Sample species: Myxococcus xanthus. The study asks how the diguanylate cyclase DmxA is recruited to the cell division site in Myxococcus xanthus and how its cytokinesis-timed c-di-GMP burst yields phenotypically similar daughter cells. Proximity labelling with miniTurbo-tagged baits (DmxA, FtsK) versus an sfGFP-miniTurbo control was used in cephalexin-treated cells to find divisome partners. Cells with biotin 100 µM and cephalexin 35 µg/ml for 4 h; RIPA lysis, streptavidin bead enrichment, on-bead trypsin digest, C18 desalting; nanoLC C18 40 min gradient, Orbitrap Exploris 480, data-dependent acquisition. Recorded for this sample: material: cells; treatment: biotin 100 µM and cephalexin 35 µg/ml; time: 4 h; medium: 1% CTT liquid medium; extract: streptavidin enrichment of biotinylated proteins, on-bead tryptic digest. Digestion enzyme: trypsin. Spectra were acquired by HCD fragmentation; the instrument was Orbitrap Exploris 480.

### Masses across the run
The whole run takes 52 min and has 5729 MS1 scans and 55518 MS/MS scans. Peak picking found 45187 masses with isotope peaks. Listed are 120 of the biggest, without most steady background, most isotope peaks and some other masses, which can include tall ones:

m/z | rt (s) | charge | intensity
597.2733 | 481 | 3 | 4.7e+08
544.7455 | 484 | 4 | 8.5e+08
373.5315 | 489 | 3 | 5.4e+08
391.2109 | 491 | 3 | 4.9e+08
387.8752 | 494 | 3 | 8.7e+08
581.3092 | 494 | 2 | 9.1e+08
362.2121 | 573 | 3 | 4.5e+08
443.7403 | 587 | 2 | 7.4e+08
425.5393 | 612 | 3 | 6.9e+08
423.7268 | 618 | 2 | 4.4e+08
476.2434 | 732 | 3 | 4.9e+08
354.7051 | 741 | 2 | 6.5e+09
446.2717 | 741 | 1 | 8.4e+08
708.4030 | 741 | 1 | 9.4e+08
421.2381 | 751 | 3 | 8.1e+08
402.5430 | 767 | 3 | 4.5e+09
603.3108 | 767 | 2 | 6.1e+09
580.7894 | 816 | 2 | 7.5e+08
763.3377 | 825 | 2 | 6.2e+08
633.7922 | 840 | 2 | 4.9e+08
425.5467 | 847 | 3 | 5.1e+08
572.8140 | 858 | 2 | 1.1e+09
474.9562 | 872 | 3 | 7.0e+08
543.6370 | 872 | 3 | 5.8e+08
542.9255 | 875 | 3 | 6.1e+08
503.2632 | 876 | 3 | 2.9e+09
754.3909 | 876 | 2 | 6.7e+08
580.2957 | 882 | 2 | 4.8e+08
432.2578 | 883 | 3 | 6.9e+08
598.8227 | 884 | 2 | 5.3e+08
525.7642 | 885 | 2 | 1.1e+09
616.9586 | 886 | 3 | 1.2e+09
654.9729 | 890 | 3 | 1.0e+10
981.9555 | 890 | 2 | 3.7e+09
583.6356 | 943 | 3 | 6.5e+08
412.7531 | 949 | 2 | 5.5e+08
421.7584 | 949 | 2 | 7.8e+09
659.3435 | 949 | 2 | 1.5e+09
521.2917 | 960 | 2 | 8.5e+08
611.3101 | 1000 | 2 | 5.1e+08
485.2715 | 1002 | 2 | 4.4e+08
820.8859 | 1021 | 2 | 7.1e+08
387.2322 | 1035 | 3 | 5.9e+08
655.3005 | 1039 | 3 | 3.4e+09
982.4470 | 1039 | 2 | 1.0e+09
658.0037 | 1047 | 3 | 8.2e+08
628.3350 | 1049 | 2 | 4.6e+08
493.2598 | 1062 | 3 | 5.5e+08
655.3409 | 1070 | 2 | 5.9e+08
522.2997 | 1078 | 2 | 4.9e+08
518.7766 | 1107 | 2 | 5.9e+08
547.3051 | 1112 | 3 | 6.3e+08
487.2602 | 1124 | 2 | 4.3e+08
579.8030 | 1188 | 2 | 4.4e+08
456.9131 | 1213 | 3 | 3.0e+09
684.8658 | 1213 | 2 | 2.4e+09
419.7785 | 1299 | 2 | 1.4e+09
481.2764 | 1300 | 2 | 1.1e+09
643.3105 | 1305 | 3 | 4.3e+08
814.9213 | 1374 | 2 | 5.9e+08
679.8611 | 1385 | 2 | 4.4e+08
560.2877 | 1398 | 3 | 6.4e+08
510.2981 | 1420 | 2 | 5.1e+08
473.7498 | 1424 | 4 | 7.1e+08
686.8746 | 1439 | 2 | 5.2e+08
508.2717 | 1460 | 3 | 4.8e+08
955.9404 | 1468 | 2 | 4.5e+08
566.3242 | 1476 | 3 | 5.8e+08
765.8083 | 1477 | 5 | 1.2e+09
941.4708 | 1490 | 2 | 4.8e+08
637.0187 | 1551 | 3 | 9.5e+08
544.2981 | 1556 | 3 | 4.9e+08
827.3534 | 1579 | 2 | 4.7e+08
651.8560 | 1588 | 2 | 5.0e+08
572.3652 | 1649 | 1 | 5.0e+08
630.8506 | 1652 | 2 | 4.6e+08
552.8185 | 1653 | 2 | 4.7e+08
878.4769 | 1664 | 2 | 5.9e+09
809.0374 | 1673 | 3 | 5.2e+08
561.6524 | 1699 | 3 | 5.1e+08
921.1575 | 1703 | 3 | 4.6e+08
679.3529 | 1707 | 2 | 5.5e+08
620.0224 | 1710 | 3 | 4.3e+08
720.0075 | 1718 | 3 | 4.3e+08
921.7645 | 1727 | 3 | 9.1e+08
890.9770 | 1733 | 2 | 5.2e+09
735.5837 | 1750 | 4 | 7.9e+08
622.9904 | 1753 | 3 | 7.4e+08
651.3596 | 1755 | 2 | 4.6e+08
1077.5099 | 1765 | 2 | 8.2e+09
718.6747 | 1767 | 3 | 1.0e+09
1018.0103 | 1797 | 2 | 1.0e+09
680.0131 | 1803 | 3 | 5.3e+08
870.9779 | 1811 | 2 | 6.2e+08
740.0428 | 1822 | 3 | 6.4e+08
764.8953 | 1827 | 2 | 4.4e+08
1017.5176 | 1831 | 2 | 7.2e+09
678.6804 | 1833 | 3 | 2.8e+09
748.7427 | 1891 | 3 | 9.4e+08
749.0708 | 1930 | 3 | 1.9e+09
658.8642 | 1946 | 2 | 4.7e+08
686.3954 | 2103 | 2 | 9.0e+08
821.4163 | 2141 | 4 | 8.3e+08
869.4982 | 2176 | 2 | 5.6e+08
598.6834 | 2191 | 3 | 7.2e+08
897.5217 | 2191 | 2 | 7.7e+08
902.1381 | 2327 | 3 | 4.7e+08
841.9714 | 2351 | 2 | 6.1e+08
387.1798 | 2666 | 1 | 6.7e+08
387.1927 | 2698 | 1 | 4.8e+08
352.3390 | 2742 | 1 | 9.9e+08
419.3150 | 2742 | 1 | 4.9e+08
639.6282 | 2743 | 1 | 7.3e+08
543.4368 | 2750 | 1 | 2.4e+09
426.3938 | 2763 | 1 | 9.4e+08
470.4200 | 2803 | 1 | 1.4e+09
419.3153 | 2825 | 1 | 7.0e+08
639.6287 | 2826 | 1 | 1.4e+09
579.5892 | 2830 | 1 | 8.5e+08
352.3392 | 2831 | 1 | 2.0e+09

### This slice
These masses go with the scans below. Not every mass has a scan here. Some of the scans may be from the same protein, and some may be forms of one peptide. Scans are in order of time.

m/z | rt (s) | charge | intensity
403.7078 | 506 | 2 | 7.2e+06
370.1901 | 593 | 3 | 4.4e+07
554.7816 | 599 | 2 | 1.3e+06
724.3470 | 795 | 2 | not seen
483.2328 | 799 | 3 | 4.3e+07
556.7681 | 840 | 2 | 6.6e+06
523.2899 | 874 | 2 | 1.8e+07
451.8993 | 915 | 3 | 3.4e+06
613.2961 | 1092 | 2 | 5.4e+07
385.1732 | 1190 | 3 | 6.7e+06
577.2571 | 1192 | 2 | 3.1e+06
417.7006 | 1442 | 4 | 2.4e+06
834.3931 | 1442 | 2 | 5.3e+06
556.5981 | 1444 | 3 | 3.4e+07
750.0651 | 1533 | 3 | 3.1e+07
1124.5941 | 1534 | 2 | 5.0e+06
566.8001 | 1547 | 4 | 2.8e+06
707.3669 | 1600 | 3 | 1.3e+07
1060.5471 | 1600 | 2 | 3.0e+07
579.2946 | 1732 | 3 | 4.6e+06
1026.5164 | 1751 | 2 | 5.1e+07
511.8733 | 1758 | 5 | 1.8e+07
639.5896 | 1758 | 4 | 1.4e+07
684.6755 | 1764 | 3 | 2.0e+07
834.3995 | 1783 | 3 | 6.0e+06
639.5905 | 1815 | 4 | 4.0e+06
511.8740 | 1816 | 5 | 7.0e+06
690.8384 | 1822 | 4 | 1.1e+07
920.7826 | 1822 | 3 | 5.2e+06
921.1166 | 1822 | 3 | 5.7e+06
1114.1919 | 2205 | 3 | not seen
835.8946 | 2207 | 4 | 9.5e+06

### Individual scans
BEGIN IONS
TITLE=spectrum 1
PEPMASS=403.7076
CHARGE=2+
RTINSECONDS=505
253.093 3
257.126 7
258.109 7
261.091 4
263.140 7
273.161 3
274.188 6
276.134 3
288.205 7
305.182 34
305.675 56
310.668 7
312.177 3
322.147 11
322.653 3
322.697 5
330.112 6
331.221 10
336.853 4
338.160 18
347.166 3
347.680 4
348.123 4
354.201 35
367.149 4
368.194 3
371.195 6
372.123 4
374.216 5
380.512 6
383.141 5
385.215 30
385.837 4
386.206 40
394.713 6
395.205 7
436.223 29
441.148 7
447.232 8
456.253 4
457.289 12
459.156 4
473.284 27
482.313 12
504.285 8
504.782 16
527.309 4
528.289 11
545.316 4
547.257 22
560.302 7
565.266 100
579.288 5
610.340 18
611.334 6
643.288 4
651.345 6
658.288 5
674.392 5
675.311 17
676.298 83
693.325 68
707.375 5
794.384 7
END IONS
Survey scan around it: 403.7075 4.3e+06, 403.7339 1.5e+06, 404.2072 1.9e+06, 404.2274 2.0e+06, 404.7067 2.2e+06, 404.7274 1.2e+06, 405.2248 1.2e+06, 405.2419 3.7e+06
Fragment matches: 305.182 (y(3) +SAK); 436.223 (y(4) +M); 565.266 (y(5) +E); 693.325 (y(6) +Q); 347.166 (y(6)²⁺); 371.195 (b(3) +LQE); 547.257 (y(5)-H2O); 675.311 (y(6)-H2O); 676.298 (y(6)-NH3); 338.160 (y(6)-H2O²⁺); 258.109 (internal QE); 261.091 (internal EM); 330.112 (internal EMS-H2O); 348.123 (internal EMS)
What it could be:
1) LQEMSAK | fairly high, 95%
From: Adenosylhomocysteinase (ahcY, Q1CY84)

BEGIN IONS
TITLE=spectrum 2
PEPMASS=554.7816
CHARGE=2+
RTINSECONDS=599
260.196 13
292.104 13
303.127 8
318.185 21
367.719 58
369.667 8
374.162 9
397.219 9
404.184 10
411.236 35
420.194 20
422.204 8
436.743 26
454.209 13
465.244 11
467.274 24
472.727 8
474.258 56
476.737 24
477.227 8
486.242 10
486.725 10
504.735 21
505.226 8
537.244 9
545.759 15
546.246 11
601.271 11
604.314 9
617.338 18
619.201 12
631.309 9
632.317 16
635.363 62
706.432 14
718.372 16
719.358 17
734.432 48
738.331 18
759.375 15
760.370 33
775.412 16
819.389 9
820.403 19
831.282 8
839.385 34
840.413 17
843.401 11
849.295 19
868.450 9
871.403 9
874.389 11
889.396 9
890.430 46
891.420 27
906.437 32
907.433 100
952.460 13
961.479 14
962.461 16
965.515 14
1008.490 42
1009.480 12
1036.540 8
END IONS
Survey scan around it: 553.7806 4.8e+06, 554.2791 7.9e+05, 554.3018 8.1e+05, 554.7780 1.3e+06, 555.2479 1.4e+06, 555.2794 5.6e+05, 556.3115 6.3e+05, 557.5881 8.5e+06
Fragment matches: 486.242 (y(4)); 601.271 (y(5) +D); 738.331 (y(6) +H); 369.667 (y(6)²⁺); 839.385 (y(7) +T); 420.194 (y(7)²⁺); 952.460 (y(8) +I); 476.737 (y(8)²⁺); 760.370 (b(7)); 891.420 (b(8) +M); 962.461 (b(9) +A); 472.727 (b(9)-H2O²⁺)
What it could be:
1) GVITHDHMAK | high, 99%
From: Adenosylhomocysteinase (ahcY, Q1CY84)

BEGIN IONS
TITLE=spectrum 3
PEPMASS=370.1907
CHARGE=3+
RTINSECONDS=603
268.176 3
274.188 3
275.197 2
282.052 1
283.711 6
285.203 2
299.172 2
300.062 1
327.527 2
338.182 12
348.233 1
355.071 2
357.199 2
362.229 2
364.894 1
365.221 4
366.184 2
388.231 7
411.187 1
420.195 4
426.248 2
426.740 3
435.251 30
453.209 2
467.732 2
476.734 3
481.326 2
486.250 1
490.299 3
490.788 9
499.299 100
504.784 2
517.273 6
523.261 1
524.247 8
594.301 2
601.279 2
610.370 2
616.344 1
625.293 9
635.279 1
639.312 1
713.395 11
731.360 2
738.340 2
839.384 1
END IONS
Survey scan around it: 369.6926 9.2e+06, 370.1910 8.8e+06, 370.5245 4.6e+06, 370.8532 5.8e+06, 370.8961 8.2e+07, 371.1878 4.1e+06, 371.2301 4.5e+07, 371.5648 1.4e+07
The same neutral mass as scan 2, in a different charge state and at about the same time. The peaks in common include that scan's y(4), y(5), y(6), y(7), y(7)²⁺ and y(8)²⁺.
Fragment matches: 486.250 (y(4)); 601.279 (y(5) +D); 738.340 (y(6) +H); 839.384 (y(7) +T); 420.195 (y(7)²⁺); 476.734 (y(8)²⁺ +I); 411.187 (y(7)-H2O²⁺); 467.732 (y(8)-H2O²⁺); 517.273 (y(9)-H2O²⁺)
What it could be:
1) GVITHDHMAK | fairly high, 90%
From: Adenosylhomocysteinase (ahcY, Q1CY84)

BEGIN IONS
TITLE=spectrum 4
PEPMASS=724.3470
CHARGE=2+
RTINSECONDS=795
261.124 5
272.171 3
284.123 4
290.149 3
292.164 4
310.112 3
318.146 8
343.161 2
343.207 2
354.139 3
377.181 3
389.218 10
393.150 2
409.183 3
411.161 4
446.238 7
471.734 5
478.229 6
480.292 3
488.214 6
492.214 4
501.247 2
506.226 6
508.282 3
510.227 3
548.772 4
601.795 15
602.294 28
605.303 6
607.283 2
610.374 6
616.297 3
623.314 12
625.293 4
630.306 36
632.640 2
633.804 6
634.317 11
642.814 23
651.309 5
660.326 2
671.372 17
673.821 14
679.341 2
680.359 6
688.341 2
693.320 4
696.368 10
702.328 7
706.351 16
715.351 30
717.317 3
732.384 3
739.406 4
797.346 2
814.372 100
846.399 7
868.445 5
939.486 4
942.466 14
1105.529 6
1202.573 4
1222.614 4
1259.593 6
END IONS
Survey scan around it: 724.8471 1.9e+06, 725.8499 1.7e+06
Fragment matches: 501.247 (y(3) +YRY); 602.294 (y(4) +T); 717.317 (y(5) +D); 814.372 (y(6) +P); 942.466 (y(7) +K); 471.734 (y(7)²⁺); 1105.529 (y(8) +Y); 1202.573 (y(9) +P); 601.795 (y(9)²⁺); 1259.593 (y(10) +G); 630.306 (y(10)²⁺); 673.821 (y(11)²⁺ +S); 343.161 (b(4)); 506.226 (b(5) +Y); 634.317 (b(6) +K); 846.399 (b(8) +PD); 633.804 (b(11)²⁺ +TYR); 797.346 (y(6)-NH3); 488.214 (b(5)-H2O); 625.293 (b(11)-NH3²⁺); 478.229 (a(5)); 261.124 (internal PY); 292.164 (internal YK); 318.146 (internal GPY); 389.218 (internal PYK); 446.238 (internal GPYK)
What it could be:
1) TSGPYKPDTYRY | high, 99%
From: Adenosylhomocysteinase (ahcY, Q1CY84)

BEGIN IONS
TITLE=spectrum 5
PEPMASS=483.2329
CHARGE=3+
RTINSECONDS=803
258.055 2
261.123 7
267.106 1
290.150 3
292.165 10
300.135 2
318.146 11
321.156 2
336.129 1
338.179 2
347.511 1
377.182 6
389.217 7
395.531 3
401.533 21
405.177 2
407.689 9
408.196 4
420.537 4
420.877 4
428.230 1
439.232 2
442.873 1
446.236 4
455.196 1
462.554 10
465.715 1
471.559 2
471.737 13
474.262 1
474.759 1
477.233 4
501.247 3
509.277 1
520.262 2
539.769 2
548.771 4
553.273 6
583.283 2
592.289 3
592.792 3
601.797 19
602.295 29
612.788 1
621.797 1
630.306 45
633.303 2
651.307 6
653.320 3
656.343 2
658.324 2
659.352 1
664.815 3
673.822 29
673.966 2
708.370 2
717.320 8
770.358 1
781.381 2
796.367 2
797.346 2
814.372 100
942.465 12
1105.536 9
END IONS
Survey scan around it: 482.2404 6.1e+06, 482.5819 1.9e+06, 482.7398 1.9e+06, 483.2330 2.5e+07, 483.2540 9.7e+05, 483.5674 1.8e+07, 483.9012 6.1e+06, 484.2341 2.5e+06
The same neutral mass as scan 4, in a different charge state and at about the same time. The peaks in common include scan 4's y(5), y(6), y(7), y(7)²⁺, y(8), y(9)²⁺, y(10)²⁺ and y(11)²⁺.
Fragment matches: 338.179 (y(2) +RY); 501.247 (y(3) +Y); 602.295 (y(4) +T); 717.320 (y(5) +D); 814.372 (y(6) +P); 407.689 (y(6)²⁺); 942.465 (y(7) +K); 471.737 (y(7)²⁺); 1105.536 (y(8) +Y); 553.273 (y(8)²⁺); 601.797 (y(9)²⁺ +P); 401.533 (y(9)³⁺); 630.306 (y(10)²⁺ +G); 420.537 (y(10)³⁺); 673.822 (y(11)²⁺ +S); 321.156 (y(2)-NH3); 796.367 (y(6)-H2O); 797.346 (y(6)-NH3); 592.792 (y(9)-H2O²⁺); 621.797 (y(10)-NH3²⁺); 664.815 (y(11)-H2O²⁺); 465.715 (b(9)-NH3²⁺); 477.233 (p-H2O³⁺); 261.123 (internal PY); 292.165 (internal YK); 318.146 (internal GPY); 389.217 (internal PYK); 405.177 (internal SGPY); 446.236 (internal GPYK); 633.303 (internal PDTYR)
What it could be:
1) TSGPYKPDTYRY | high, 99%
From: Adenosylhomocysteinase (ahcY, Q1CY84)

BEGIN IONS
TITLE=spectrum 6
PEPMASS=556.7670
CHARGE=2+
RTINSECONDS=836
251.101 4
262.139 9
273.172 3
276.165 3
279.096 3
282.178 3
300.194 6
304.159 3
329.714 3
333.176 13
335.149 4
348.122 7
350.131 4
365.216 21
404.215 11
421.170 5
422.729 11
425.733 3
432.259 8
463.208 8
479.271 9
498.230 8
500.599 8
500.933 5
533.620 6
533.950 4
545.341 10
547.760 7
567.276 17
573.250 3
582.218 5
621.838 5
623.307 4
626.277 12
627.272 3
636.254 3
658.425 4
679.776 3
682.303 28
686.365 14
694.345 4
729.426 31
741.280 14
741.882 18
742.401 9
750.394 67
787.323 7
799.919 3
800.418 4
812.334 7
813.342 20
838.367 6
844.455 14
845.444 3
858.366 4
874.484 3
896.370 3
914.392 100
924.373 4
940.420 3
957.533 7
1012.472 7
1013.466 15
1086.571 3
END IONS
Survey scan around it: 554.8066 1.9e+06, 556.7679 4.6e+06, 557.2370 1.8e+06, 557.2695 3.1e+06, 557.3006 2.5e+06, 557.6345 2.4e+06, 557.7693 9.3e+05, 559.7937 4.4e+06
Fragment matches: 262.139 (y(2) +DK); 333.176 (y(3) +A); 404.215 (y(4) +A); 567.276 (y(5) +Y); 682.303 (y(6) +D); 813.342 (y(7) +M); 914.392 (y(8) +T); 1013.466 (y(9) +V); 300.194 (b(3) +VVT); 498.230 (y(9)-H2O²⁺); 282.178 (b(3)-H2O); 547.760 (p-H2O²⁺); 348.122 (internal TMD); 421.170 (internal DYAA)
What it could be:
1) VVTMDYAADK | high, 99%
From: Adenosylhomocysteinase (ahcY, Q1CY84)
Another precursor seems to contribute: AVQERPDSELLKER (3+), giving 304.159 (y(2)); 432.259 (y(3)); 545.341 (y(4)); 658.425 (y(5)); 1012.472 (b(9)); 1086.571 (y(9))

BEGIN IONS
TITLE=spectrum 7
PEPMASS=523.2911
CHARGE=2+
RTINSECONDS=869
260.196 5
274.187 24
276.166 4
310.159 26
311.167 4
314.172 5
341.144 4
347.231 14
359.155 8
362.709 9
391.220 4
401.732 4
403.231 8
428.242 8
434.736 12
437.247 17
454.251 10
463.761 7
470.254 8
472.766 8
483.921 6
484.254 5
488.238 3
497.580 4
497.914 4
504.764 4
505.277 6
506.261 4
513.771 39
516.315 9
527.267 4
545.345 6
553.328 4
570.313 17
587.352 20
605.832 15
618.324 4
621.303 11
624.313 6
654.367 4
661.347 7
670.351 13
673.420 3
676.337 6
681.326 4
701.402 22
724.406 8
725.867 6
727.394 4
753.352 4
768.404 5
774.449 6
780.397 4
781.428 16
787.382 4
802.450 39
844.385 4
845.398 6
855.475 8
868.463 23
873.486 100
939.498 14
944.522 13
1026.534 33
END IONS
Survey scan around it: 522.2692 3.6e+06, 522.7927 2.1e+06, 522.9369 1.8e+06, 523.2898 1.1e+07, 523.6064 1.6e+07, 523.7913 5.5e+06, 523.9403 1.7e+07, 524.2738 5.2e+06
Fragment matches: 260.196 (y(2) +LK); 347.231 (y(3) +S); 701.402 (y(4) +K(bio)); 802.450 (y(5) +T); 401.732 (y(5)²⁺); 873.486 (y(6) +A); 437.247 (y(6)²⁺); 944.522 (y(7) +A); 472.766 (y(7)²⁺); 855.475 (y(6)-H2O); 428.242 (y(6)-H2O²⁺); 463.761 (y(7)-H2O²⁺); 527.267 (internal ATK(bio))
What it could be:
1) TAATK(bio)SLK | fairly high, 90%
From: Adenosylhomocysteinase (ahcY, Q1CY84)

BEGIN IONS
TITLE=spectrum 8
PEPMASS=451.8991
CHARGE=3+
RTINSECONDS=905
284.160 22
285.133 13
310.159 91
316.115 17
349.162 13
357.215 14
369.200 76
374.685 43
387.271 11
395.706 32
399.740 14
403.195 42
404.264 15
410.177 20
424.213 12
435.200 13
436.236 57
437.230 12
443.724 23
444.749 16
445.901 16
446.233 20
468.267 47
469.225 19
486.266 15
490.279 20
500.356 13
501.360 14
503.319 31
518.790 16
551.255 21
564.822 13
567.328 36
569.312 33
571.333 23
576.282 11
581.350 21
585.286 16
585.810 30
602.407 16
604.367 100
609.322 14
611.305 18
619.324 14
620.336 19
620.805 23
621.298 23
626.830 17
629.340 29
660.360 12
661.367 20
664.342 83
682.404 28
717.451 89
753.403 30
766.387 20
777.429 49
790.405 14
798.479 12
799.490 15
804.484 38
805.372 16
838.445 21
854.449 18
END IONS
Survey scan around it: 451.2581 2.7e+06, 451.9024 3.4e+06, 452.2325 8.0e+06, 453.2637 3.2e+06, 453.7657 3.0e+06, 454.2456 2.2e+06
Fragment matches: 404.264 (y(3) +TRK); 567.328 (y(4) +Y); 753.403 (y(5) +W); 854.449 (y(6) +T); 585.286 (y(9)²⁺ +EDA); 620.805 (y(10)²⁺ +A); 576.282 (y(9)-H2O²⁺); 445.901 (p-H2O³⁺); 446.233 (p-H2O³⁺ isotope)
What it could be:
1) LAEDATWYTRK | fairly high, 90%
From: Adenosylhomocysteinase (ahcY, Q1CY84)

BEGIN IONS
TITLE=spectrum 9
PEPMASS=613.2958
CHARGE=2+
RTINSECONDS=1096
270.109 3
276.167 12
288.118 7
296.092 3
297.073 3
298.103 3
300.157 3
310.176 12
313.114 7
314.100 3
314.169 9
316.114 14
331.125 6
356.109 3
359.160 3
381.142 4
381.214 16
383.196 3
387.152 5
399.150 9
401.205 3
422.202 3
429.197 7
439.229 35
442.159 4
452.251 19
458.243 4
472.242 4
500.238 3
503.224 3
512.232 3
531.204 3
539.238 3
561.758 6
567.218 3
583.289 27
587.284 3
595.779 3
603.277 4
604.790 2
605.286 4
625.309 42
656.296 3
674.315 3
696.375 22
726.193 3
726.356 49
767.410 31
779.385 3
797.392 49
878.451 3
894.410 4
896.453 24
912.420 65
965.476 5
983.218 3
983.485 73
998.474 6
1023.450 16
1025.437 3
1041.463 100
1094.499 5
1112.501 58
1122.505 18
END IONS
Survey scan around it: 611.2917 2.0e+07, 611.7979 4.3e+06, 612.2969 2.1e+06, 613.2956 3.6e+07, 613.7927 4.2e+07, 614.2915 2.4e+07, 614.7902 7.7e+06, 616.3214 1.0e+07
Compared with scan 8, the neutral mass is about 128.10 Da lighter. Moved by the same mass: that scan's y(3) to 276.167 (y(2) here), y(4) to 439.229 (y(3) here), y(5) to 625.309 (y(4) here), y(6) to 726.356 (y(5) here).
Fragment matches: 276.167 (y(2) +TR); 439.229 (y(3) +Y); 625.309 (y(4) +W); 726.356 (y(5) +T); 797.392 (y(6) +A); 912.420 (y(7) +D); 1041.463 (y(8) +E); 1112.501 (y(9) +A); 314.169 (b(3) +LAE); 429.197 (b(4) +D); 500.238 (b(5) +A); 422.202 (y(3)-NH3); 779.385 (y(6)-H2O); 894.410 (y(7)-H2O); 1023.450 (y(8)-H2O); 512.232 (y(8)-H2O²⁺); 1094.499 (y(9)-H2O); 401.205 (a(4)); 472.242 (a(5)); 270.109 (internal DAT-H2O); 288.118 (internal DAT); 298.103 (internal AED-H2O); 316.114 (internal AED); 387.152 (internal AEDA)
What it could be:
1) LAEDATWYTR | high, 99%
From: Adenosylhomocysteinase (ahcY, Q1CY84)
Another precursor seems to contribute: NESEALMAAYK (2+), giving 310.176 (y(2)); 331.125 (b(3)); 381.214 (y(3)); 452.251 (y(4)); 531.204 (b(5)); 583.289 (y(5)); 696.375 (y(6)); 767.410 (y(7)); 896.453 (y(8)); 983.485 (y(9))

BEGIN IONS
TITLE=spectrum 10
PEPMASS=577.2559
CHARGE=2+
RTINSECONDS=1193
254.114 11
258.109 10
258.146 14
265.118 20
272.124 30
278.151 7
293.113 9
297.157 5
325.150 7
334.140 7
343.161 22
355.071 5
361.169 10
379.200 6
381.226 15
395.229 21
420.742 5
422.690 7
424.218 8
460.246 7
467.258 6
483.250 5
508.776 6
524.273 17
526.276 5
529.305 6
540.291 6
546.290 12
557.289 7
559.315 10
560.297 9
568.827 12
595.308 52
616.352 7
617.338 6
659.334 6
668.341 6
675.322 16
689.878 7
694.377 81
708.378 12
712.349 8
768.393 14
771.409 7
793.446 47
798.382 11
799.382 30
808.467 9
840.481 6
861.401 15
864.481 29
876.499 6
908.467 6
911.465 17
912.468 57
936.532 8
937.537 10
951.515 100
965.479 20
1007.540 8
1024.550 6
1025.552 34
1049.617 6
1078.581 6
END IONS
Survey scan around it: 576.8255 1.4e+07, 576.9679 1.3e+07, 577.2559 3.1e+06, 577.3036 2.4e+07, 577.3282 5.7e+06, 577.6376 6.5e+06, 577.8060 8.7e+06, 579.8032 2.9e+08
Fragment matches: 560.297 (y(4)); 675.322 (y(5) +D); 861.401 (y(6) +W); 293.113 (b(2) +EY); 422.690 (y(6)-NH3²⁺); 265.118 (a(2))
What it could be:
1) EYWDFTHR | fairly high, 90%
From: Adenosylhomocysteinase (ahcY, Q1CY84)
Another precursor seems to contribute: TTSAVVAEFTK (2+), giving 361.169 (b(4)); 395.229 (y(3)); 524.273 (y(4)); 595.308 (y(5)); 694.377 (y(6)); 793.446 (y(7)); 864.481 (y(8)); 951.515 (y(9))

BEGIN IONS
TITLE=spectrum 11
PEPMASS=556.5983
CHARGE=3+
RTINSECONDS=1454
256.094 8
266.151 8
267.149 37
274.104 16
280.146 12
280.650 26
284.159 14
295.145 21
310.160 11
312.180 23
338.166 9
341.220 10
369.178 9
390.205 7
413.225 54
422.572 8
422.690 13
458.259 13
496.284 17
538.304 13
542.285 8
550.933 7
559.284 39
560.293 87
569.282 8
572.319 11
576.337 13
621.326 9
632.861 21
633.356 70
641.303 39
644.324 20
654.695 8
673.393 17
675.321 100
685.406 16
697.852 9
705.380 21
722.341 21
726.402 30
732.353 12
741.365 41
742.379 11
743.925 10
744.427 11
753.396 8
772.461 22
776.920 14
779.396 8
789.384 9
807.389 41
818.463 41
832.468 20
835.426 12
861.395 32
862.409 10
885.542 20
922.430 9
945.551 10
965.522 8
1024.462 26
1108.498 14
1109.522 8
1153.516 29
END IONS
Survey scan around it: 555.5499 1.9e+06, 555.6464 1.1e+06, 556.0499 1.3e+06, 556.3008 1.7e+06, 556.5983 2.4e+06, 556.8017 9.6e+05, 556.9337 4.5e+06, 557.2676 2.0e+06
Against scan 10, this peptide measures about 514.28 Da heavier. Recurring here: that scan's y(4), y(5) and y(6). Shifted by that mass: scan 10's b(2) to 807.389 (b(7) here).
Fragment matches: 312.180 (y(2) +HR); 413.225 (y(3) +T); 560.293 (y(4) +F); 280.650 (y(4)²⁺); 675.321 (y(5) +D); 338.166 (y(5)²⁺); 861.395 (y(6) +W); 1024.462 (y(7) +Y); 1153.516 (y(8) +E); 641.303 (y(9)²⁺ +K); 697.852 (y(10)²⁺ +L); 741.365 (y(11)²⁺ +S); 274.104 (b(3) +GES); 644.324 (b(6) +LKE); 807.389 (b(7) +Y); 1108.498 (b(9) +WD); 542.285 (y(4)-H2O); 422.690 (y(6)-NH3²⁺); 732.353 (y(11)-H2O²⁺); 256.094 (b(3)-H2O); 369.178 (b(4)-H2O); 789.384 (b(7)-H2O); 779.396 (a(7)); 550.933 (p-NH3³⁺); 458.259 (internal ESLK)
What it could be:
1) GESLKEYWDFTHR | high, 99%
From: Adenosylhomocysteinase (ahcY, Q1CY84)

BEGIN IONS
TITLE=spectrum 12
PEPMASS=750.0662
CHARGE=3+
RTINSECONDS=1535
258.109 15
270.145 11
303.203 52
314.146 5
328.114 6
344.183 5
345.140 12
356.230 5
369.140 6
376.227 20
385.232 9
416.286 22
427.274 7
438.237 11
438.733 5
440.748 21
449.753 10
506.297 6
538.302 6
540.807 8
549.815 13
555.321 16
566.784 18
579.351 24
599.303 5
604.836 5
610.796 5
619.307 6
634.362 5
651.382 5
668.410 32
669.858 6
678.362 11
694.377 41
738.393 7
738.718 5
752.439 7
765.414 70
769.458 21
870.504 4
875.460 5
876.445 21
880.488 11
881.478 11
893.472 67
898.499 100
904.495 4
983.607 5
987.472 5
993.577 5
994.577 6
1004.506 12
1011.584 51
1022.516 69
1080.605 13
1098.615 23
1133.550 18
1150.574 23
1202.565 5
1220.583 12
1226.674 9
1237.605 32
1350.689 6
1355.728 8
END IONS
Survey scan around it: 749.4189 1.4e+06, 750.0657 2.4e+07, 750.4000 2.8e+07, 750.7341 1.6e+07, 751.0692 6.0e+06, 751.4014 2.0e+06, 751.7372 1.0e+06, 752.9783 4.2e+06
Fragment matches: 303.203 (y(3) +GVK); 416.286 (y(4) +I); 579.351 (y(5) +Y); 694.377 (y(6) +D); 765.414 (y(7) +A); 893.472 (y(8) +Q); 1022.516 (y(9) +E); 1150.574 (y(10) +Q); 1237.605 (y(11) +S); 619.307 (y(11)²⁺); 1350.689 (y(12) +L); 356.230 (b(3) +KLN); 555.321 (b(5) +AQ); 668.410 (b(6) +L); 769.458 (b(7) +T); 385.232 (b(7)²⁺); 898.499 (b(8) +E); 449.753 (b(8)²⁺); 1011.584 (b(9) +L); 506.297 (b(9)²⁺); 1098.615 (b(10) +S); 549.815 (b(10)²⁺); 1226.674 (b(11) +Q); 1355.728 (b(12) +E); 678.362 (b(12)²⁺); 875.460 (y(8)-H2O); 876.445 (y(8)-NH3); 438.237 (y(8)-H2O²⁺); 1004.506 (y(9)-H2O); 1133.550 (y(10)-NH3); 566.784 (y(10)-H2O²⁺); 1220.583 (y(11)-NH3); 610.796 (y(11)-NH3²⁺); 538.302 (b(5)-NH3); 651.382 (b(6)-NH3); 376.227 (b(7)-H2O²⁺); 880.488 (b(8)-H2O); 881.478 (b(8)-NH3); 440.748 (b(8)-H2O²⁺); 993.577 (b(9)-H2O); 1080.605 (b(10)-H2O); 540.807 (b(10)-H2O²⁺); 604.836 (b(11)-H2O²⁺); 870.504 (a(8)); 258.109 (internal QE); 314.146 (internal NAQ); 344.183 (internal LTE); 345.140 (internal SQE); 994.577 (b(9)-H2O isotope)
What it could be:
1) KLNAQLTELSQEQADYIGVK | high, 99%
From: Adenosylhomocysteinase (ahcY, Q1CY84)

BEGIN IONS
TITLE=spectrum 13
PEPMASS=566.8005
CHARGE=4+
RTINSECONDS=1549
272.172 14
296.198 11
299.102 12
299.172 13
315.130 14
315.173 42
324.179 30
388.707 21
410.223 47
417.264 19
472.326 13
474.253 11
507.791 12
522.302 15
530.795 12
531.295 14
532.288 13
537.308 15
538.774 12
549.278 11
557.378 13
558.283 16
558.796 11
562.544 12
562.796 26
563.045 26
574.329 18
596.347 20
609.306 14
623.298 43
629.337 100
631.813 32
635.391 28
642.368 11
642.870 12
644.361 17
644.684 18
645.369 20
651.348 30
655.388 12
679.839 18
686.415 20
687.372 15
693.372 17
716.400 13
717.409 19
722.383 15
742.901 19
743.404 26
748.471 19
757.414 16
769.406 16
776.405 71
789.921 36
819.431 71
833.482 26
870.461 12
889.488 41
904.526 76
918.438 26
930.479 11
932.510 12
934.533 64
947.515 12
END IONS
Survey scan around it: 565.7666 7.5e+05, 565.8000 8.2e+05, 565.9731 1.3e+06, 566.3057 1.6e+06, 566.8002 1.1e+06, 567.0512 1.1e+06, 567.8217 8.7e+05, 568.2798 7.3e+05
Fragment matches: 532.288 (y(4)); 629.337 (y(5) +P); 315.173 (y(5)²⁺); 776.405 (y(6) +F); 388.707 (y(6)²⁺); 889.488 (y(7) +I); 789.921 (y(13)²⁺); 693.372 (y(17)³⁺); 631.813 (b(10)²⁺); 623.298 (b(10)-NH3²⁺); 679.839 (b(11)-NH3²⁺); 562.544 (p-NH3⁴⁺); 562.796 (p-NH3⁴⁺ isotope); 563.045 (p-NH3⁴⁺ 2nd isotope)
What it could be:
1) WEEIKPQVDHIIFPDNKR | fairly high, 90%
From: Adenosylhomocysteinase (ahcY, Q1CY84)
Another precursor seems to contribute: VQAFEGIVIR (2+), giving 299.172 (b(3)); 557.378 (y(5)); 686.415 (y(6)); 904.526 (y(8))

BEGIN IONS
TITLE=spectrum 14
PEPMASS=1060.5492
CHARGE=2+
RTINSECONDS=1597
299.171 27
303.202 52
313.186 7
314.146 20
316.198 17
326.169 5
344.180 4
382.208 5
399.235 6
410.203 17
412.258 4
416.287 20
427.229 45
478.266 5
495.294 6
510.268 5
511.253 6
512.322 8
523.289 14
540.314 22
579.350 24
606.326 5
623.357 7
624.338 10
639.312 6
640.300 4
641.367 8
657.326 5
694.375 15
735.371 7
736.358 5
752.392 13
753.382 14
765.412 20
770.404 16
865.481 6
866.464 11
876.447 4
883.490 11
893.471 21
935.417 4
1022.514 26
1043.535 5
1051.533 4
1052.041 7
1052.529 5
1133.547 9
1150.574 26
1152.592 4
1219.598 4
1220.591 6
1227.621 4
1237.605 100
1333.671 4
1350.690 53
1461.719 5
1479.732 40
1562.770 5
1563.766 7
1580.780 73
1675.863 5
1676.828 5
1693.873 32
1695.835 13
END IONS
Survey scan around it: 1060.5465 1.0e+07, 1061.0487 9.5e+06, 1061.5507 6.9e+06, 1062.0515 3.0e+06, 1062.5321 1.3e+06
Against scan 12, the neutral mass is about 128.09 Da lighter. The peaks in common include that scan's y(5), y(6), y(7), y(8), y(9), y(10), y(11) and y(12). Shifted by that mass: scan 12's b(5) to 427.229 (b(4) here), b(6) to 540.314 (b(5) here), b(7) to 641.367 (b(6) here), b(8) to 770.404 (b(7) here), b(9) to 883.490 (b(8) here).
Fragment matches: 303.202 (y(3) +GVK); 416.287 (y(4) +I); 579.350 (y(5) +Y); 694.375 (y(6) +D); 765.412 (y(7) +A); 893.471 (y(8) +Q); 1022.514 (y(9) +E); 1150.574 (y(10) +Q); 1237.605 (y(11) +S); 1350.690 (y(12) +L); 1479.732 (y(13) +E); 1580.780 (y(14) +T); 1693.873 (y(15) +L); 299.171 (b(3) +LNA); 427.229 (b(4) +Q); 540.314 (b(5) +L); 641.367 (b(6) +T); 770.404 (b(7) +E); 883.490 (b(8) +L); 1227.621 (b(11) +SQE); 876.447 (y(8)-NH3); 1133.547 (y(10)-NH3); 1219.598 (y(11)-H2O); 1333.671 (y(12)-NH3); 1461.719 (y(13)-H2O); 1562.770 (y(14)-H2O); 1563.766 (y(14)-NH3); 1675.863 (y(15)-H2O); 1676.828 (y(15)-NH3); 410.203 (b(4)-NH3); 523.289 (b(5)-NH3); 623.357 (b(6)-H2O); 624.338 (b(6)-NH3); 752.392 (b(7)-H2O); 753.382 (b(7)-NH3); 865.481 (b(8)-H2O); 866.464 (b(8)-NH3); 399.235 (a(4)); 512.322 (a(5)); 1051.533 (p-H2O²⁺); 1052.041 (p-NH3²⁺); 313.186 (internal AQL); 314.146 (internal NAQ); 326.169 (internal LTE-H2O); 344.180 (internal LTE)
What it could be:
1) LNAQLTELSQEQADYIGVK | high, 99%
From: Adenosylhomocysteinase (ahcY, Q1CY84)

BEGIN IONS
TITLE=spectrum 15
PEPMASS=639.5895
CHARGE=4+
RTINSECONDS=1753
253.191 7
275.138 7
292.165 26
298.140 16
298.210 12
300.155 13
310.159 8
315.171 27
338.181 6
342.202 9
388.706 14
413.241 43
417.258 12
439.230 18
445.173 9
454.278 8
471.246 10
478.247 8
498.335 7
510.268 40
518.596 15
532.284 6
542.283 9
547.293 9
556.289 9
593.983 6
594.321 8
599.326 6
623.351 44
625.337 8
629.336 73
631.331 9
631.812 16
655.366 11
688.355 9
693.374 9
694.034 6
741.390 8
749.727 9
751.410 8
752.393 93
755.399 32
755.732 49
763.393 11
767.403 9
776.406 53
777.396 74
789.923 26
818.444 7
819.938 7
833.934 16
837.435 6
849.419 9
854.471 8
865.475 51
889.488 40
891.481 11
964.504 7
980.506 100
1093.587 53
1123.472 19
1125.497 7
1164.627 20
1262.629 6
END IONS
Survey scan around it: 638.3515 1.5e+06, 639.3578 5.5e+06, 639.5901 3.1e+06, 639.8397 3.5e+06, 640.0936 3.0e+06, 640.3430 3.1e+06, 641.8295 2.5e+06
Relative to scan 13, the neutral mass is about 291.16 Da heavier. The peaks in common include that scan's y(4), y(5), y(5)²⁺, y(6), y(6)²⁺, y(7), y(13)²⁺ and y(17)³⁺. Shifted by that mass, divided by the ion's charge: that scan's b(10)²⁺ to 777.396 (b(12)²⁺ here).
Fragment matches: 417.258 (y(3) +NKR); 532.284 (y(4) +D); 629.336 (y(5) +P); 315.171 (y(5)²⁺); 776.406 (y(6) +F); 388.706 (y(6)²⁺); 889.488 (y(7) +I); 741.390 (y(12)²⁺); 789.923 (y(13)²⁺ +P); 693.374 (y(17)³⁺); 755.399 (y(18)³⁺ +W); 292.165 (b(2) +YK); 478.247 (b(3) +W); 849.419 (b(6) +EEI); 777.396 (b(12)²⁺); 518.596 (b(12)³⁺); 833.934 (b(13)²⁺ +I); 556.289 (b(13)³⁺); 593.983 (b(14)³⁺ +I); 275.138 (b(2)-NH3); 445.173 (internal WEE); 594.321 (b(14)³⁺ isotope); 755.732 (y(18)³⁺ isotope)
What it could be:
1) YKWEEIKPQVDHIIFPDNKR | high, 99%
From: Adenosylhomocysteinase (ahcY, Q1CY84)
Another precursor seems to contribute: LALDLEIATYR (2+), giving 298.210 (b(3)); 338.181 (y(2)); 413.241 (b(4)); 439.230 (y(3)); 510.268 (y(4)); 623.351 (y(5)); 655.366 (b(6)); 752.393 (y(6)); 865.475 (y(7)); 980.506 (y(8)); 1093.587 (y(9)); 1164.627 (y(10))

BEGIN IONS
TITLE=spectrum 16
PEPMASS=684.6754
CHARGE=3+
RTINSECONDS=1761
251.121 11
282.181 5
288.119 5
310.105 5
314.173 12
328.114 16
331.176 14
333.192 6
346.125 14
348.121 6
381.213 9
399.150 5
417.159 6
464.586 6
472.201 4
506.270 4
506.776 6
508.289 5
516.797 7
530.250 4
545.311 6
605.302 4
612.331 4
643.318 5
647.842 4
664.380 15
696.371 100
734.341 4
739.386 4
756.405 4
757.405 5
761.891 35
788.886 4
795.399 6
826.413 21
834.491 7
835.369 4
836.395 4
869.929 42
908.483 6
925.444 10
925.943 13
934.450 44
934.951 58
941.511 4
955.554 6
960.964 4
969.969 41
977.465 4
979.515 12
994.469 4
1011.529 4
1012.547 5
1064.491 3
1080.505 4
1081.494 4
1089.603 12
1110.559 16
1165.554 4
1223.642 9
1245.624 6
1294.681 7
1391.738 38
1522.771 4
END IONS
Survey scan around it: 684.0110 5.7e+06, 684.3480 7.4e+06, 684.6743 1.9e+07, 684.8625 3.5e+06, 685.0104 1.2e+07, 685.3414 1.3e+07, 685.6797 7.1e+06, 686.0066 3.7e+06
Fragment matches: 381.213 (y(3) +YAK); 795.399 (y(6) +REE); 908.483 (y(7) +I); 979.515 (y(8) +A); 1110.559 (y(9) +M); 1223.642 (y(10) +L); 612.331 (y(10)²⁺); 1294.681 (y(11) +A); 647.842 (y(11)²⁺); 1391.738 (y(12) +P); 696.371 (y(12)²⁺); 1522.771 (y(13) +M); 761.891 (y(13)²⁺); 826.413 (y(14)²⁺ +E); 869.929 (y(15)²⁺ +S); 934.450 (y(16)²⁺ +E); 969.969 (y(17)²⁺ +A); 314.173 (b(3) +IAE); 530.250 (b(5) +SE); 925.444 (y(16)-H2O²⁺); 925.943 (y(16)-NH3²⁺); 960.964 (y(17)-H2O²⁺); 282.181 (internal PAL); 288.119 (internal AES); 328.114 (internal ESE-H2O); 346.125 (internal ESE); 348.121 (internal SEM); 417.159 (internal AESE); 934.951 (y(16)²⁺ isotope)
What it could be:
1) IAESEMPALMAIREEYAK | high, 99%
From: Adenosylhomocysteinase (ahcY, Q1CY84)

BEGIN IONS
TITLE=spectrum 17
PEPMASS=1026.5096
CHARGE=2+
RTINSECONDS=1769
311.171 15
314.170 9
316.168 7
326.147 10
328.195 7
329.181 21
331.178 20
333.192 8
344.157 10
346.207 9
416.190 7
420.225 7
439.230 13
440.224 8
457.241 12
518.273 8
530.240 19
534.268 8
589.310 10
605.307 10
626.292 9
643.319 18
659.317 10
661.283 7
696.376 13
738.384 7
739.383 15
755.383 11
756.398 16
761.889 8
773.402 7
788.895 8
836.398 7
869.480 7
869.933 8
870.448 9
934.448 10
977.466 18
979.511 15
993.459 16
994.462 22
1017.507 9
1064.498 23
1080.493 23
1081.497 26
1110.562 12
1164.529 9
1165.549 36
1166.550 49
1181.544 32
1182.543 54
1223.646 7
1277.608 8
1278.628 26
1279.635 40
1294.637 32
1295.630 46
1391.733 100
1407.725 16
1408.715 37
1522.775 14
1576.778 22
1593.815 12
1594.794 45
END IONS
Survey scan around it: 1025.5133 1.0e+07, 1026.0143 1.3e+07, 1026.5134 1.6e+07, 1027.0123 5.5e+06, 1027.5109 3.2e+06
The same neutral mass as scan 16, in a different charge state and at about the same time. Recurring here: scan 16's y(9), y(10), y(12), y(12)²⁺, y(13), y(13)²⁺, y(15)²⁺ and y(16)²⁺.
Fragment matches: 979.511 (y(8)); 1110.562 (y(9) +M); 1223.646 (y(10) +L); 1391.733 (y(12) +PA); 696.376 (y(12)²⁺); 1522.775 (y(13) +M); 761.889 (y(13)²⁺); 869.933 (y(15)²⁺ +SE); 934.448 (y(16)²⁺ +E); 314.170 (b(3) +IAE); 530.240 (b(5) +SE); 661.283 (b(6) +M); 836.398 (b(15)²⁺); 1017.507 (p-H2O²⁺); 316.168 (internal ALM)
What it could be:
1) IAESEMPALMAIREEYAK | fairly high, 90%
From: Adenosylhomocysteinase (ahcY, Q1CY84)

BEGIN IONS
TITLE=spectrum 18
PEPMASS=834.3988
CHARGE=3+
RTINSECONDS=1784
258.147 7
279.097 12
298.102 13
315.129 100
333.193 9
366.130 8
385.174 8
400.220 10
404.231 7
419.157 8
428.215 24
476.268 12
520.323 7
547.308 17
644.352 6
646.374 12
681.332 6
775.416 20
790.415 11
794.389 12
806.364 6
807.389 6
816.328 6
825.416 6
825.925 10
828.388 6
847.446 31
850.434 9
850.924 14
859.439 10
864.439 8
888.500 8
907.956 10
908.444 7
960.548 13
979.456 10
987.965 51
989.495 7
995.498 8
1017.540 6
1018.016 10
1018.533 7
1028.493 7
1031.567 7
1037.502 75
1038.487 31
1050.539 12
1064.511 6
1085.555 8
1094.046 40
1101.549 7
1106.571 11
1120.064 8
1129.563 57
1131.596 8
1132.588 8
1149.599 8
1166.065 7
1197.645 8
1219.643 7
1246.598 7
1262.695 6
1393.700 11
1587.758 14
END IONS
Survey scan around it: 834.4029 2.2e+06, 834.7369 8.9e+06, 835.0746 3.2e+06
Fragment matches: 476.268 (y(4)); 547.308 (y(5) +A); 646.374 (y(6) +V); 775.416 (y(7) +E); 888.500 (y(8) +I); 1017.540 (y(9) +E); 1131.596 (y(10) +N); 1246.598 (y(11) +D); 1393.700 (y(12) +F); 1587.758 (y(14) +GH); 794.389 (y(14)²⁺); 850.924 (y(15)²⁺ +I); 907.956 (y(16)²⁺ +N); 987.965 (y(17)²⁺ +C(cam)); 1037.502 (y(18)²⁺ +V); 1094.046 (y(19)²⁺ +I); 1129.563 (y(20)²⁺ +A); 315.129 (b(3) +DQA); 428.215 (b(4) +I); 258.147 (y(2)-H2O); 979.456 (y(17)-NH3²⁺); 1028.493 (y(18)-H2O²⁺); 298.102 (b(3)-NH3); 400.220 (a(4)); 828.388 (p-H2O³⁺)
What it could be:
1) DQAIVC(cam)NIGHFDNEIEVASLEK | fairly high, 90%
From: Adenosylhomocysteinase (ahcY, Q1CY84)

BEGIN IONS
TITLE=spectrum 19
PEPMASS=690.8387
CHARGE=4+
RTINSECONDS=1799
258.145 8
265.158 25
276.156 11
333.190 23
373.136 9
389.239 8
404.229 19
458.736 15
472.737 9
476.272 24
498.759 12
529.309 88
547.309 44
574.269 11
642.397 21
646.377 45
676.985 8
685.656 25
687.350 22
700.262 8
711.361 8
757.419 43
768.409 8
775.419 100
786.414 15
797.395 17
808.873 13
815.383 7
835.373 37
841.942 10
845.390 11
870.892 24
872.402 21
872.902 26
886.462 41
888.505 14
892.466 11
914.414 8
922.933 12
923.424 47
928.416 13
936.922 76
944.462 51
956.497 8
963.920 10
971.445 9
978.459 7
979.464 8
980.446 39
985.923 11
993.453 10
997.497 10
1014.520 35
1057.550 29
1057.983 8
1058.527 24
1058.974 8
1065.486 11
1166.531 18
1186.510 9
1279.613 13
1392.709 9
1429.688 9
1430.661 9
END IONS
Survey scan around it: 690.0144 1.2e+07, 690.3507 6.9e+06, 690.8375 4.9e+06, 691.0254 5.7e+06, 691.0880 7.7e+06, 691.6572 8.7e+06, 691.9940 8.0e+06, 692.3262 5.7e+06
Against scan 18, the neutral mass is about 259.15 Da heavier. Recurring here: scan 18's y(4), y(5), y(6), y(7) and y(8). Moved by the same mass: that scan's b(3) to 574.269 (b(5) here), b(4) to 687.350 (b(6) here).
Fragment matches: 276.156 (y(2) +EK); 389.239 (y(3) +L); 476.272 (y(4) +S); 547.309 (y(5) +A); 646.377 (y(6) +V); 775.419 (y(7) +E); 888.505 (y(8) +I); 574.269 (b(5)); 687.350 (b(6) +I); 786.414 (b(7) +V); 815.383 (b(14)²⁺); 872.402 (b(15)²⁺ +N); 936.922 (b(16)²⁺ +E); 1057.983 (b(18)²⁺ +IE); 258.145 (y(2)-H2O); 768.409 (b(7)-H2O); 928.416 (b(16)-NH3²⁺); 872.902 (b(15)²⁺ isotope)
What it could be:
1) MKDQAIVC(cam)NIGHFDNEIEVASLEK | high, 99%
From: Adenosylhomocysteinase (ahcY, Q1CY84)
Another precursor seems to contribute: VLFHGENFLQEDLPVGTR (3+), giving 333.190 (y(3)); 529.309 (y(5)); 642.397 (y(6)); 757.419 (y(7)); 797.395 (b(7)); 886.462 (y(8)); 944.462 (b(8)); 1014.520 (y(9)); 1057.550 (b(9))

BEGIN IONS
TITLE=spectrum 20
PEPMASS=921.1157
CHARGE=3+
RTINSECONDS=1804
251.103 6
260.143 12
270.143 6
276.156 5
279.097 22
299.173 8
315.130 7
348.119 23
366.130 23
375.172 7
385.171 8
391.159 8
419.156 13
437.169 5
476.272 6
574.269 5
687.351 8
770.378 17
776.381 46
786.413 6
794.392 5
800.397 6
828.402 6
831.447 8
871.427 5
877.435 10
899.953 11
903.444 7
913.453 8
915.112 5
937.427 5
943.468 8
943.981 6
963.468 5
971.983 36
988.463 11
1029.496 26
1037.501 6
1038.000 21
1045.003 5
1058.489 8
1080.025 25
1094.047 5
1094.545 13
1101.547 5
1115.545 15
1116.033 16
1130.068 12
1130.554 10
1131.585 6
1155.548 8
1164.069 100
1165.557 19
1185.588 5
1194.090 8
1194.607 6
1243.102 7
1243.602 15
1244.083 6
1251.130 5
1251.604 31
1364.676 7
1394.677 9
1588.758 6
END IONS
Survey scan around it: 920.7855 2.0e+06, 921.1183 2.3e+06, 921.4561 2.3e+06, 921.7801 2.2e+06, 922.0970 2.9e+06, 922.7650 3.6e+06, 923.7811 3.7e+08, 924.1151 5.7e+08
Compared with scan 19, the neutral mass is about 1.00 Da heavier. The peaks in common include that scan's b(5), b(6), b(7), y(2) and y(4). Moved by the same mass, divided by the ion's charge: scan 19's b(16)²⁺ to 937.427, b(18)²⁺ to 1058.489.
Fragment matches: 276.156 (y(2) +EK); 476.272 (y(4) +SL); 1394.677 (y(12)); 1588.758 (y(14) +GH); 988.463 (y(17)²⁺ +C(cam)NI); 1038.000 (y(18)²⁺ +V); 1094.545 (y(19)²⁺ +I); 1130.068 (y(20)²⁺ +A); 1194.090 (y(21)²⁺ +Q); 1251.604 (y(22)²⁺ +D); 877.435 (y(23)³⁺ +K); 260.143 (b(2) +MK); 375.172 (b(3) +D); 574.269 (b(5) +QA); 687.351 (b(6) +I); 786.413 (b(7) +V); 937.427 (b(16)²⁺); 1058.489 (b(18)²⁺ +IE); 1243.602 (b(22)²⁺); 1115.545 (y(10)-NH3); 1029.496 (y(18)-NH3²⁺); 1185.588 (y(21)-NH3²⁺); 1243.102 (y(22)-NH3²⁺); 1155.548 (b(10)-H2O); 915.112 (p-H2O³⁺); 315.130 (internal DQA)
What it could be:
1) MKDQAIVC(cam)NIGHFDN(deam)EIEVASLEK | low, 60%
2) MKDQAIVC(cam)N(deam)IGHFDNEIEVASLEK | very low, 20%
From: Adenosylhomocysteinase (ahcY, Q1CY84), if the peptide is right

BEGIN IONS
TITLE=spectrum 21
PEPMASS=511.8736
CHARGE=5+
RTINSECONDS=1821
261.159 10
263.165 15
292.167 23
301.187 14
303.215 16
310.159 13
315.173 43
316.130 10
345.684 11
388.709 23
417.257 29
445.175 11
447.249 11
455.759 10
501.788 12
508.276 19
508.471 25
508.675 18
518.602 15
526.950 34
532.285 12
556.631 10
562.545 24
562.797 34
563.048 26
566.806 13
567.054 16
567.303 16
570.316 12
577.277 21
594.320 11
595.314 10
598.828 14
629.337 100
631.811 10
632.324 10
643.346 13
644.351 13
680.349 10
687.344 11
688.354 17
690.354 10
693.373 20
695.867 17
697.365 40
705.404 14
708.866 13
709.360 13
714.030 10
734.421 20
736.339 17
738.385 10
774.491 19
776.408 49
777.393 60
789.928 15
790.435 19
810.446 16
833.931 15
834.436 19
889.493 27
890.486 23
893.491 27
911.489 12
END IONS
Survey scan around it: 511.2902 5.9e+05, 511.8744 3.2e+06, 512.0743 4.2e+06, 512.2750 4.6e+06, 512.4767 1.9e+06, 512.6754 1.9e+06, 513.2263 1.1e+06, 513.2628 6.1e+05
The same neutral mass as scan 15, at another charge. The peaks in common include scan 15's y(4), y(5), y(5)²⁺, y(6), y(6)²⁺, y(7), y(13)²⁺ and y(17)³⁺.
Fragment matches: 303.215 (y(2) +KR); 417.257 (y(3) +N); 532.285 (y(4) +D); 629.337 (y(5) +P); 315.173 (y(5)²⁺); 776.408 (y(6) +F); 388.709 (y(6)²⁺); 889.493 (y(7) +I); 501.788 (y(8)²⁺ +I); 570.316 (y(9)²⁺ +H); 789.928 (y(13)²⁺); 526.950 (y(13)³⁺); 693.373 (y(17)³⁺); 292.167 (b(2) +YK); 736.339 (b(5) +WEE); 708.866 (b(11)²⁺); 777.393 (b(12)²⁺ +H); 518.602 (b(12)³⁺); 833.931 (b(13)²⁺ +I); 890.486 (b(14)²⁺ +I); 508.276 (p-H2O⁵⁺); 508.471 (p-NH3⁵⁺); 261.159 (internal IF); 316.130 (internal WE); 445.175 (internal WEE); 577.277 (internal PQVDH); 508.675 (p-NH3⁵⁺ isotope); 790.435 (y(13)²⁺ isotope); 834.436 (b(13)²⁺ isotope)
What it could be:
1) YKWEEIKPQVDHIIFPDNKR | high, 99%
From: Adenosylhomocysteinase (ahcY, Q1CY84)

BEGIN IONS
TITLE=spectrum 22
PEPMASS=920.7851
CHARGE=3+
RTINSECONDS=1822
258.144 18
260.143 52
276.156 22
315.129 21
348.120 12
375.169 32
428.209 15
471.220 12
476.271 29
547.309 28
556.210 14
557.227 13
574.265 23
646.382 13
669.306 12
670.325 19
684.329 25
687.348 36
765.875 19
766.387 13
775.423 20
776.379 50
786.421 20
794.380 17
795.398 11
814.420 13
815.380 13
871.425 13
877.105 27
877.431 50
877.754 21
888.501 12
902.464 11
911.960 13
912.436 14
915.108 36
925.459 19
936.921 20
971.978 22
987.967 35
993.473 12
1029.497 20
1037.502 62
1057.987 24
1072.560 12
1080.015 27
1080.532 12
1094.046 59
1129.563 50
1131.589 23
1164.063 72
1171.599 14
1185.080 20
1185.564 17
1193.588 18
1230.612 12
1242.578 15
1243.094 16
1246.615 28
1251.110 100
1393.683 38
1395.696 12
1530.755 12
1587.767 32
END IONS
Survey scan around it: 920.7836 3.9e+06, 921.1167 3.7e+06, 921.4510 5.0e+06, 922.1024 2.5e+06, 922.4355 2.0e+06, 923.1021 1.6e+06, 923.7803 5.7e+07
Same neutral mass as scan 19, in a different charge state and at about the same time. Recurring here: that scan's b(16)²⁺, b(18)²⁺, y(2), y(4), y(5), y(6), y(7) and y(8).
Fragment matches: 276.156 (y(2) +EK); 476.271 (y(4) +SL); 547.309 (y(5) +A); 646.382 (y(6) +V); 775.423 (y(7) +E); 888.501 (y(8) +I); 1131.589 (y(10) +NE); 1246.615 (y(11) +D); 1393.683 (y(12) +F); 1530.755 (y(13) +H); 765.875 (y(13)²⁺); 1587.767 (y(14) +G); 794.380 (y(14)²⁺); 987.967 (y(17)²⁺ +C(cam)NI); 1037.502 (y(18)²⁺ +V); 1094.046 (y(19)²⁺ +I); 1129.563 (y(20)²⁺ +A); 1193.588 (y(21)²⁺ +Q); 1251.110 (y(22)²⁺ +D); 877.105 (y(23)³⁺ +K); 260.143 (b(2) +MK); 375.169 (b(3) +D); 574.265 (b(5) +QA); 687.348 (b(6) +I); 786.421 (b(7) +V); 1230.612 (b(11)); 684.329 (b(12)²⁺ +H); 815.380 (b(14)²⁺ +FD); 936.921 (b(16)²⁺ +NE); 993.473 (b(17)²⁺ +I); 1057.987 (b(18)²⁺ +E); 1243.094 (b(22)²⁺); 258.144 (y(2)-H2O); 1185.080 (y(21)-NH3²⁺); 1242.578 (y(22)-NH3²⁺); 670.325 (b(6)-NH3); 915.108 (p-NH3³⁺); 315.129 (internal DQA)
What it could be:
1) MKDQAIVC(cam)NIGHFDNEIEVASLEK | high, 99%
From: Adenosylhomocysteinase (ahcY, Q1CY84)

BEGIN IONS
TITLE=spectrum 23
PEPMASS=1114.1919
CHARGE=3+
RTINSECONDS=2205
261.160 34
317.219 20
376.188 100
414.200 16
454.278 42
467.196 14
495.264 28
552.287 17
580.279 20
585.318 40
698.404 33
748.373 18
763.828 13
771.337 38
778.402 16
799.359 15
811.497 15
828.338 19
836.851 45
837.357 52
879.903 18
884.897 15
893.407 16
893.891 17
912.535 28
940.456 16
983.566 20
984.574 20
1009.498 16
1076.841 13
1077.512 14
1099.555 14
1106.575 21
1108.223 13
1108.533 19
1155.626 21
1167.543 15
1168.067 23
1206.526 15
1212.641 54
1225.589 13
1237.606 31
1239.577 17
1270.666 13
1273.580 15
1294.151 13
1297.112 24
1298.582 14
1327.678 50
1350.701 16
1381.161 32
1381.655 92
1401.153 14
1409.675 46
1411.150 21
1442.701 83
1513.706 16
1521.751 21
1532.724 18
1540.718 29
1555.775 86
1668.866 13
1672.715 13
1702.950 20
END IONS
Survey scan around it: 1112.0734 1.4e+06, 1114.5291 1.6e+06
Fragment matches: 317.219 (y(3) +LGK); 454.278 (y(4) +H); 585.318 (y(5) +M); 698.404 (y(6) +L); 811.497 (y(7) +L); 912.535 (y(8) +T); 983.566 (y(9) +A); 1155.626 (y(11) +GD); 1212.641 (y(12) +G); 1327.678 (y(13) +D); 1442.701 (y(14) +D); 1555.775 (y(15) +L); 778.402 (y(15)²⁺); 1668.866 (y(16) +I); 1297.112 (y(25)²⁺); 1381.161 (y(27)²⁺ +PA); 1409.675 (y(28)²⁺ +G); 1540.718 (y(30)²⁺ +DF); 261.160 (b(2) +IF); 376.188 (b(3) +D); 580.279 (b(5) +FG); 748.373 (b(7) +PA); 771.337 (b(15)²⁺); 1672.715 (b(16) +M); 836.851 (b(16)²⁺); 893.407 (b(17)²⁺ +I); 1401.153 (y(28)-NH3²⁺); 828.338 (b(16)-NH3²⁺); 884.897 (b(17)-NH3²⁺); 1206.526 (b(24)-NH3²⁺); 552.287 (a(5)); 1108.533 (p-NH3³⁺); 467.196 (internal FDFG); 837.357 (b(16)²⁺ isotope); 984.574 (y(9) isotope); 1381.655 (y(27)²⁺ isotope)
What it could be:
1) IFDFGPAGSDHEGPNMILDDGGDATLLMHLGK | high, 99%
From: Adenosylhomocysteinase (ahcY, Q1CY84)

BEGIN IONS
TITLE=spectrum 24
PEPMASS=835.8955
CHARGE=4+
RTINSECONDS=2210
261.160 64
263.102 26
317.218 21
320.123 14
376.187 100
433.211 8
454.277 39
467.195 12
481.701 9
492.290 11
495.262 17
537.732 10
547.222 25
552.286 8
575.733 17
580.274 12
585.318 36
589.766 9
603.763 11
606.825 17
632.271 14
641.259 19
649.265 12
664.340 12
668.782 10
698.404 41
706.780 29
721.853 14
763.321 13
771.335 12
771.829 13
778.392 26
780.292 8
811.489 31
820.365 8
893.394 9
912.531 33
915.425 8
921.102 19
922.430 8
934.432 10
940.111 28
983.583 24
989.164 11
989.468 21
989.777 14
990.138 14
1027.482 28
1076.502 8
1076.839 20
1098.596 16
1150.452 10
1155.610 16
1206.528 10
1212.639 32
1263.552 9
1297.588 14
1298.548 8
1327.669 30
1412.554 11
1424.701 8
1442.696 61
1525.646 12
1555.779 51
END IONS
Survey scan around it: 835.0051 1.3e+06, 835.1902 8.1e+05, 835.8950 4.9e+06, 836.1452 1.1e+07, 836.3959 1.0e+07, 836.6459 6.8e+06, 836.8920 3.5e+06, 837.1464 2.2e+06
The same neutral mass as scan 23, in a different charge state and at about the same time. Recurring here: scan 23's y(8), y(9), y(11), y(12), y(13), y(14), y(15) and y(15)²⁺.
Fragment matches: 317.218 (y(3) +LGK); 454.277 (y(4) +H); 585.318 (y(5) +M); 698.404 (y(6) +L); 811.489 (y(7) +L); 912.531 (y(8) +T); 983.583 (y(9) +A); 492.290 (y(9)²⁺); 1098.596 (y(10) +D); 1155.610 (y(11) +G); 1212.639 (y(12) +G); 606.825 (y(12)²⁺); 1327.669 (y(13) +D); 664.340 (y(13)²⁺); 1442.696 (y(14) +D); 721.853 (y(14)²⁺); 1555.779 (y(15) +L); 778.392 (y(15)²⁺); 921.102 (y(27)³⁺); 940.111 (y(28)³⁺ +G); 1027.482 (y(30)³⁺ +DF); 1076.502 (y(31)³⁺ +F); 261.160 (b(2) +IF); 376.187 (b(3) +D); 580.274 (b(5) +FG); 771.335 (b(15)²⁺); 893.394 (b(17)²⁺ +MI); 1424.701 (y(14)-H2O); 263.102 (internal FD); 320.123 (internal DFG); 467.195 (internal FDFG); 1076.839 (y(31)³⁺ isotope)
What it could be:
1) IFDFGPAGSDHEGPNMILDDGGDATLLMHLGK | high, 99%
From: Adenosylhomocysteinase (ahcY, Q1CY84)

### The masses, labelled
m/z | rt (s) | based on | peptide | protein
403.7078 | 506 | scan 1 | LQEMSAK | ahcY
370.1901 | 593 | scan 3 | GVITHDHMAK | ahcY
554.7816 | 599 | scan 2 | GVITHDHMAK | ahcY
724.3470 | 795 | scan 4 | TSGPYKPDTYRY | ahcY
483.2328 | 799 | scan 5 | TSGPYKPDTYRY | ahcY
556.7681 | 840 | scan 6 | VVTMDYAADK | ahcY
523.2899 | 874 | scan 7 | TAATK(bio)SLK | ahcY
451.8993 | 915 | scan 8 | LAEDATWYTRK | ahcY
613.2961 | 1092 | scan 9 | LAEDATWYTR | ahcY
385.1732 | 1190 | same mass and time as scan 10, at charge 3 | EYWDFTHR | ahcY
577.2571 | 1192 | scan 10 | EYWDFTHR | ahcY
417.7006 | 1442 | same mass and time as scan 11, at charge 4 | GESLKEYWDFTHR | ahcY
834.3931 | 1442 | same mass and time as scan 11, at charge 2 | GESLKEYWDFTHR | ahcY
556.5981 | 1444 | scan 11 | GESLKEYWDFTHR | ahcY
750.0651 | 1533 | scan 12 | KLNAQLTELSQEQADYIGVK | ahcY
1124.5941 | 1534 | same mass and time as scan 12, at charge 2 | KLNAQLTELSQEQADYIGVK | ahcY
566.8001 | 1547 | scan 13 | WEEIKPQVDHIIFPDNKR | ahcY
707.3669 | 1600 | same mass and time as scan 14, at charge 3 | LNAQLTELSQEQADYIGVK | ahcY
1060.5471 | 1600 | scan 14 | LNAQLTELSQEQADYIGVK | ahcY
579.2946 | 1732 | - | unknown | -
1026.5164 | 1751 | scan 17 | IAESEMPALMAIREEYAK | ahcY
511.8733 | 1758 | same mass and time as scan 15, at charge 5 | YKWEEIKPQVDHIIFPDNKR | ahcY
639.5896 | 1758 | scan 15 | YKWEEIKPQVDHIIFPDNKR | ahcY
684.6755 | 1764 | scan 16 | IAESEMPALMAIREEYAK | ahcY
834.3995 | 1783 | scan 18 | DQAIVC(cam)NIGHFDNEIEVASLEK | ahcY
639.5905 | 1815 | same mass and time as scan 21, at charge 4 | YKWEEIKPQVDHIIFPDNKR | ahcY
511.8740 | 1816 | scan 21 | YKWEEIKPQVDHIIFPDNKR | ahcY
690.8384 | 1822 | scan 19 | MKDQAIVC(cam)NIGHFDNEIEVASLEK | ahcY
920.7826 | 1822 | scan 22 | MKDQAIVC(cam)NIGHFDNEIEVASLEK | ahcY
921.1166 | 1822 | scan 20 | MKDQAIVC(cam)NIGHFDN(deam)EIEVASLEK (uncertain) | ahcY, if the peptide is right
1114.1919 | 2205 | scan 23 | IFDFGPAGSDHEGPNMILDDGGDATLLMHLGK | ahcY
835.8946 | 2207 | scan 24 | IFDFGPAGSDHEGPNMILDDGGDATLLMHLGK | ahcY

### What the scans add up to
- Scans 1, 2, 3, 4, 5, 6, 7, 8, 9, 10, 11, 12, 13, 14, 15, 16, 17, 18, 19, 21, 22, 23 and 24: 17 peptides of Adenosylhomocysteinase (ahcY, Q1CY84). These scans cover residues 2-9, 29-46, 109-153, 181-191, 209-215, 304-313, 325-378 and 445-476 of its 476 residues. Scan 20 may belong here too.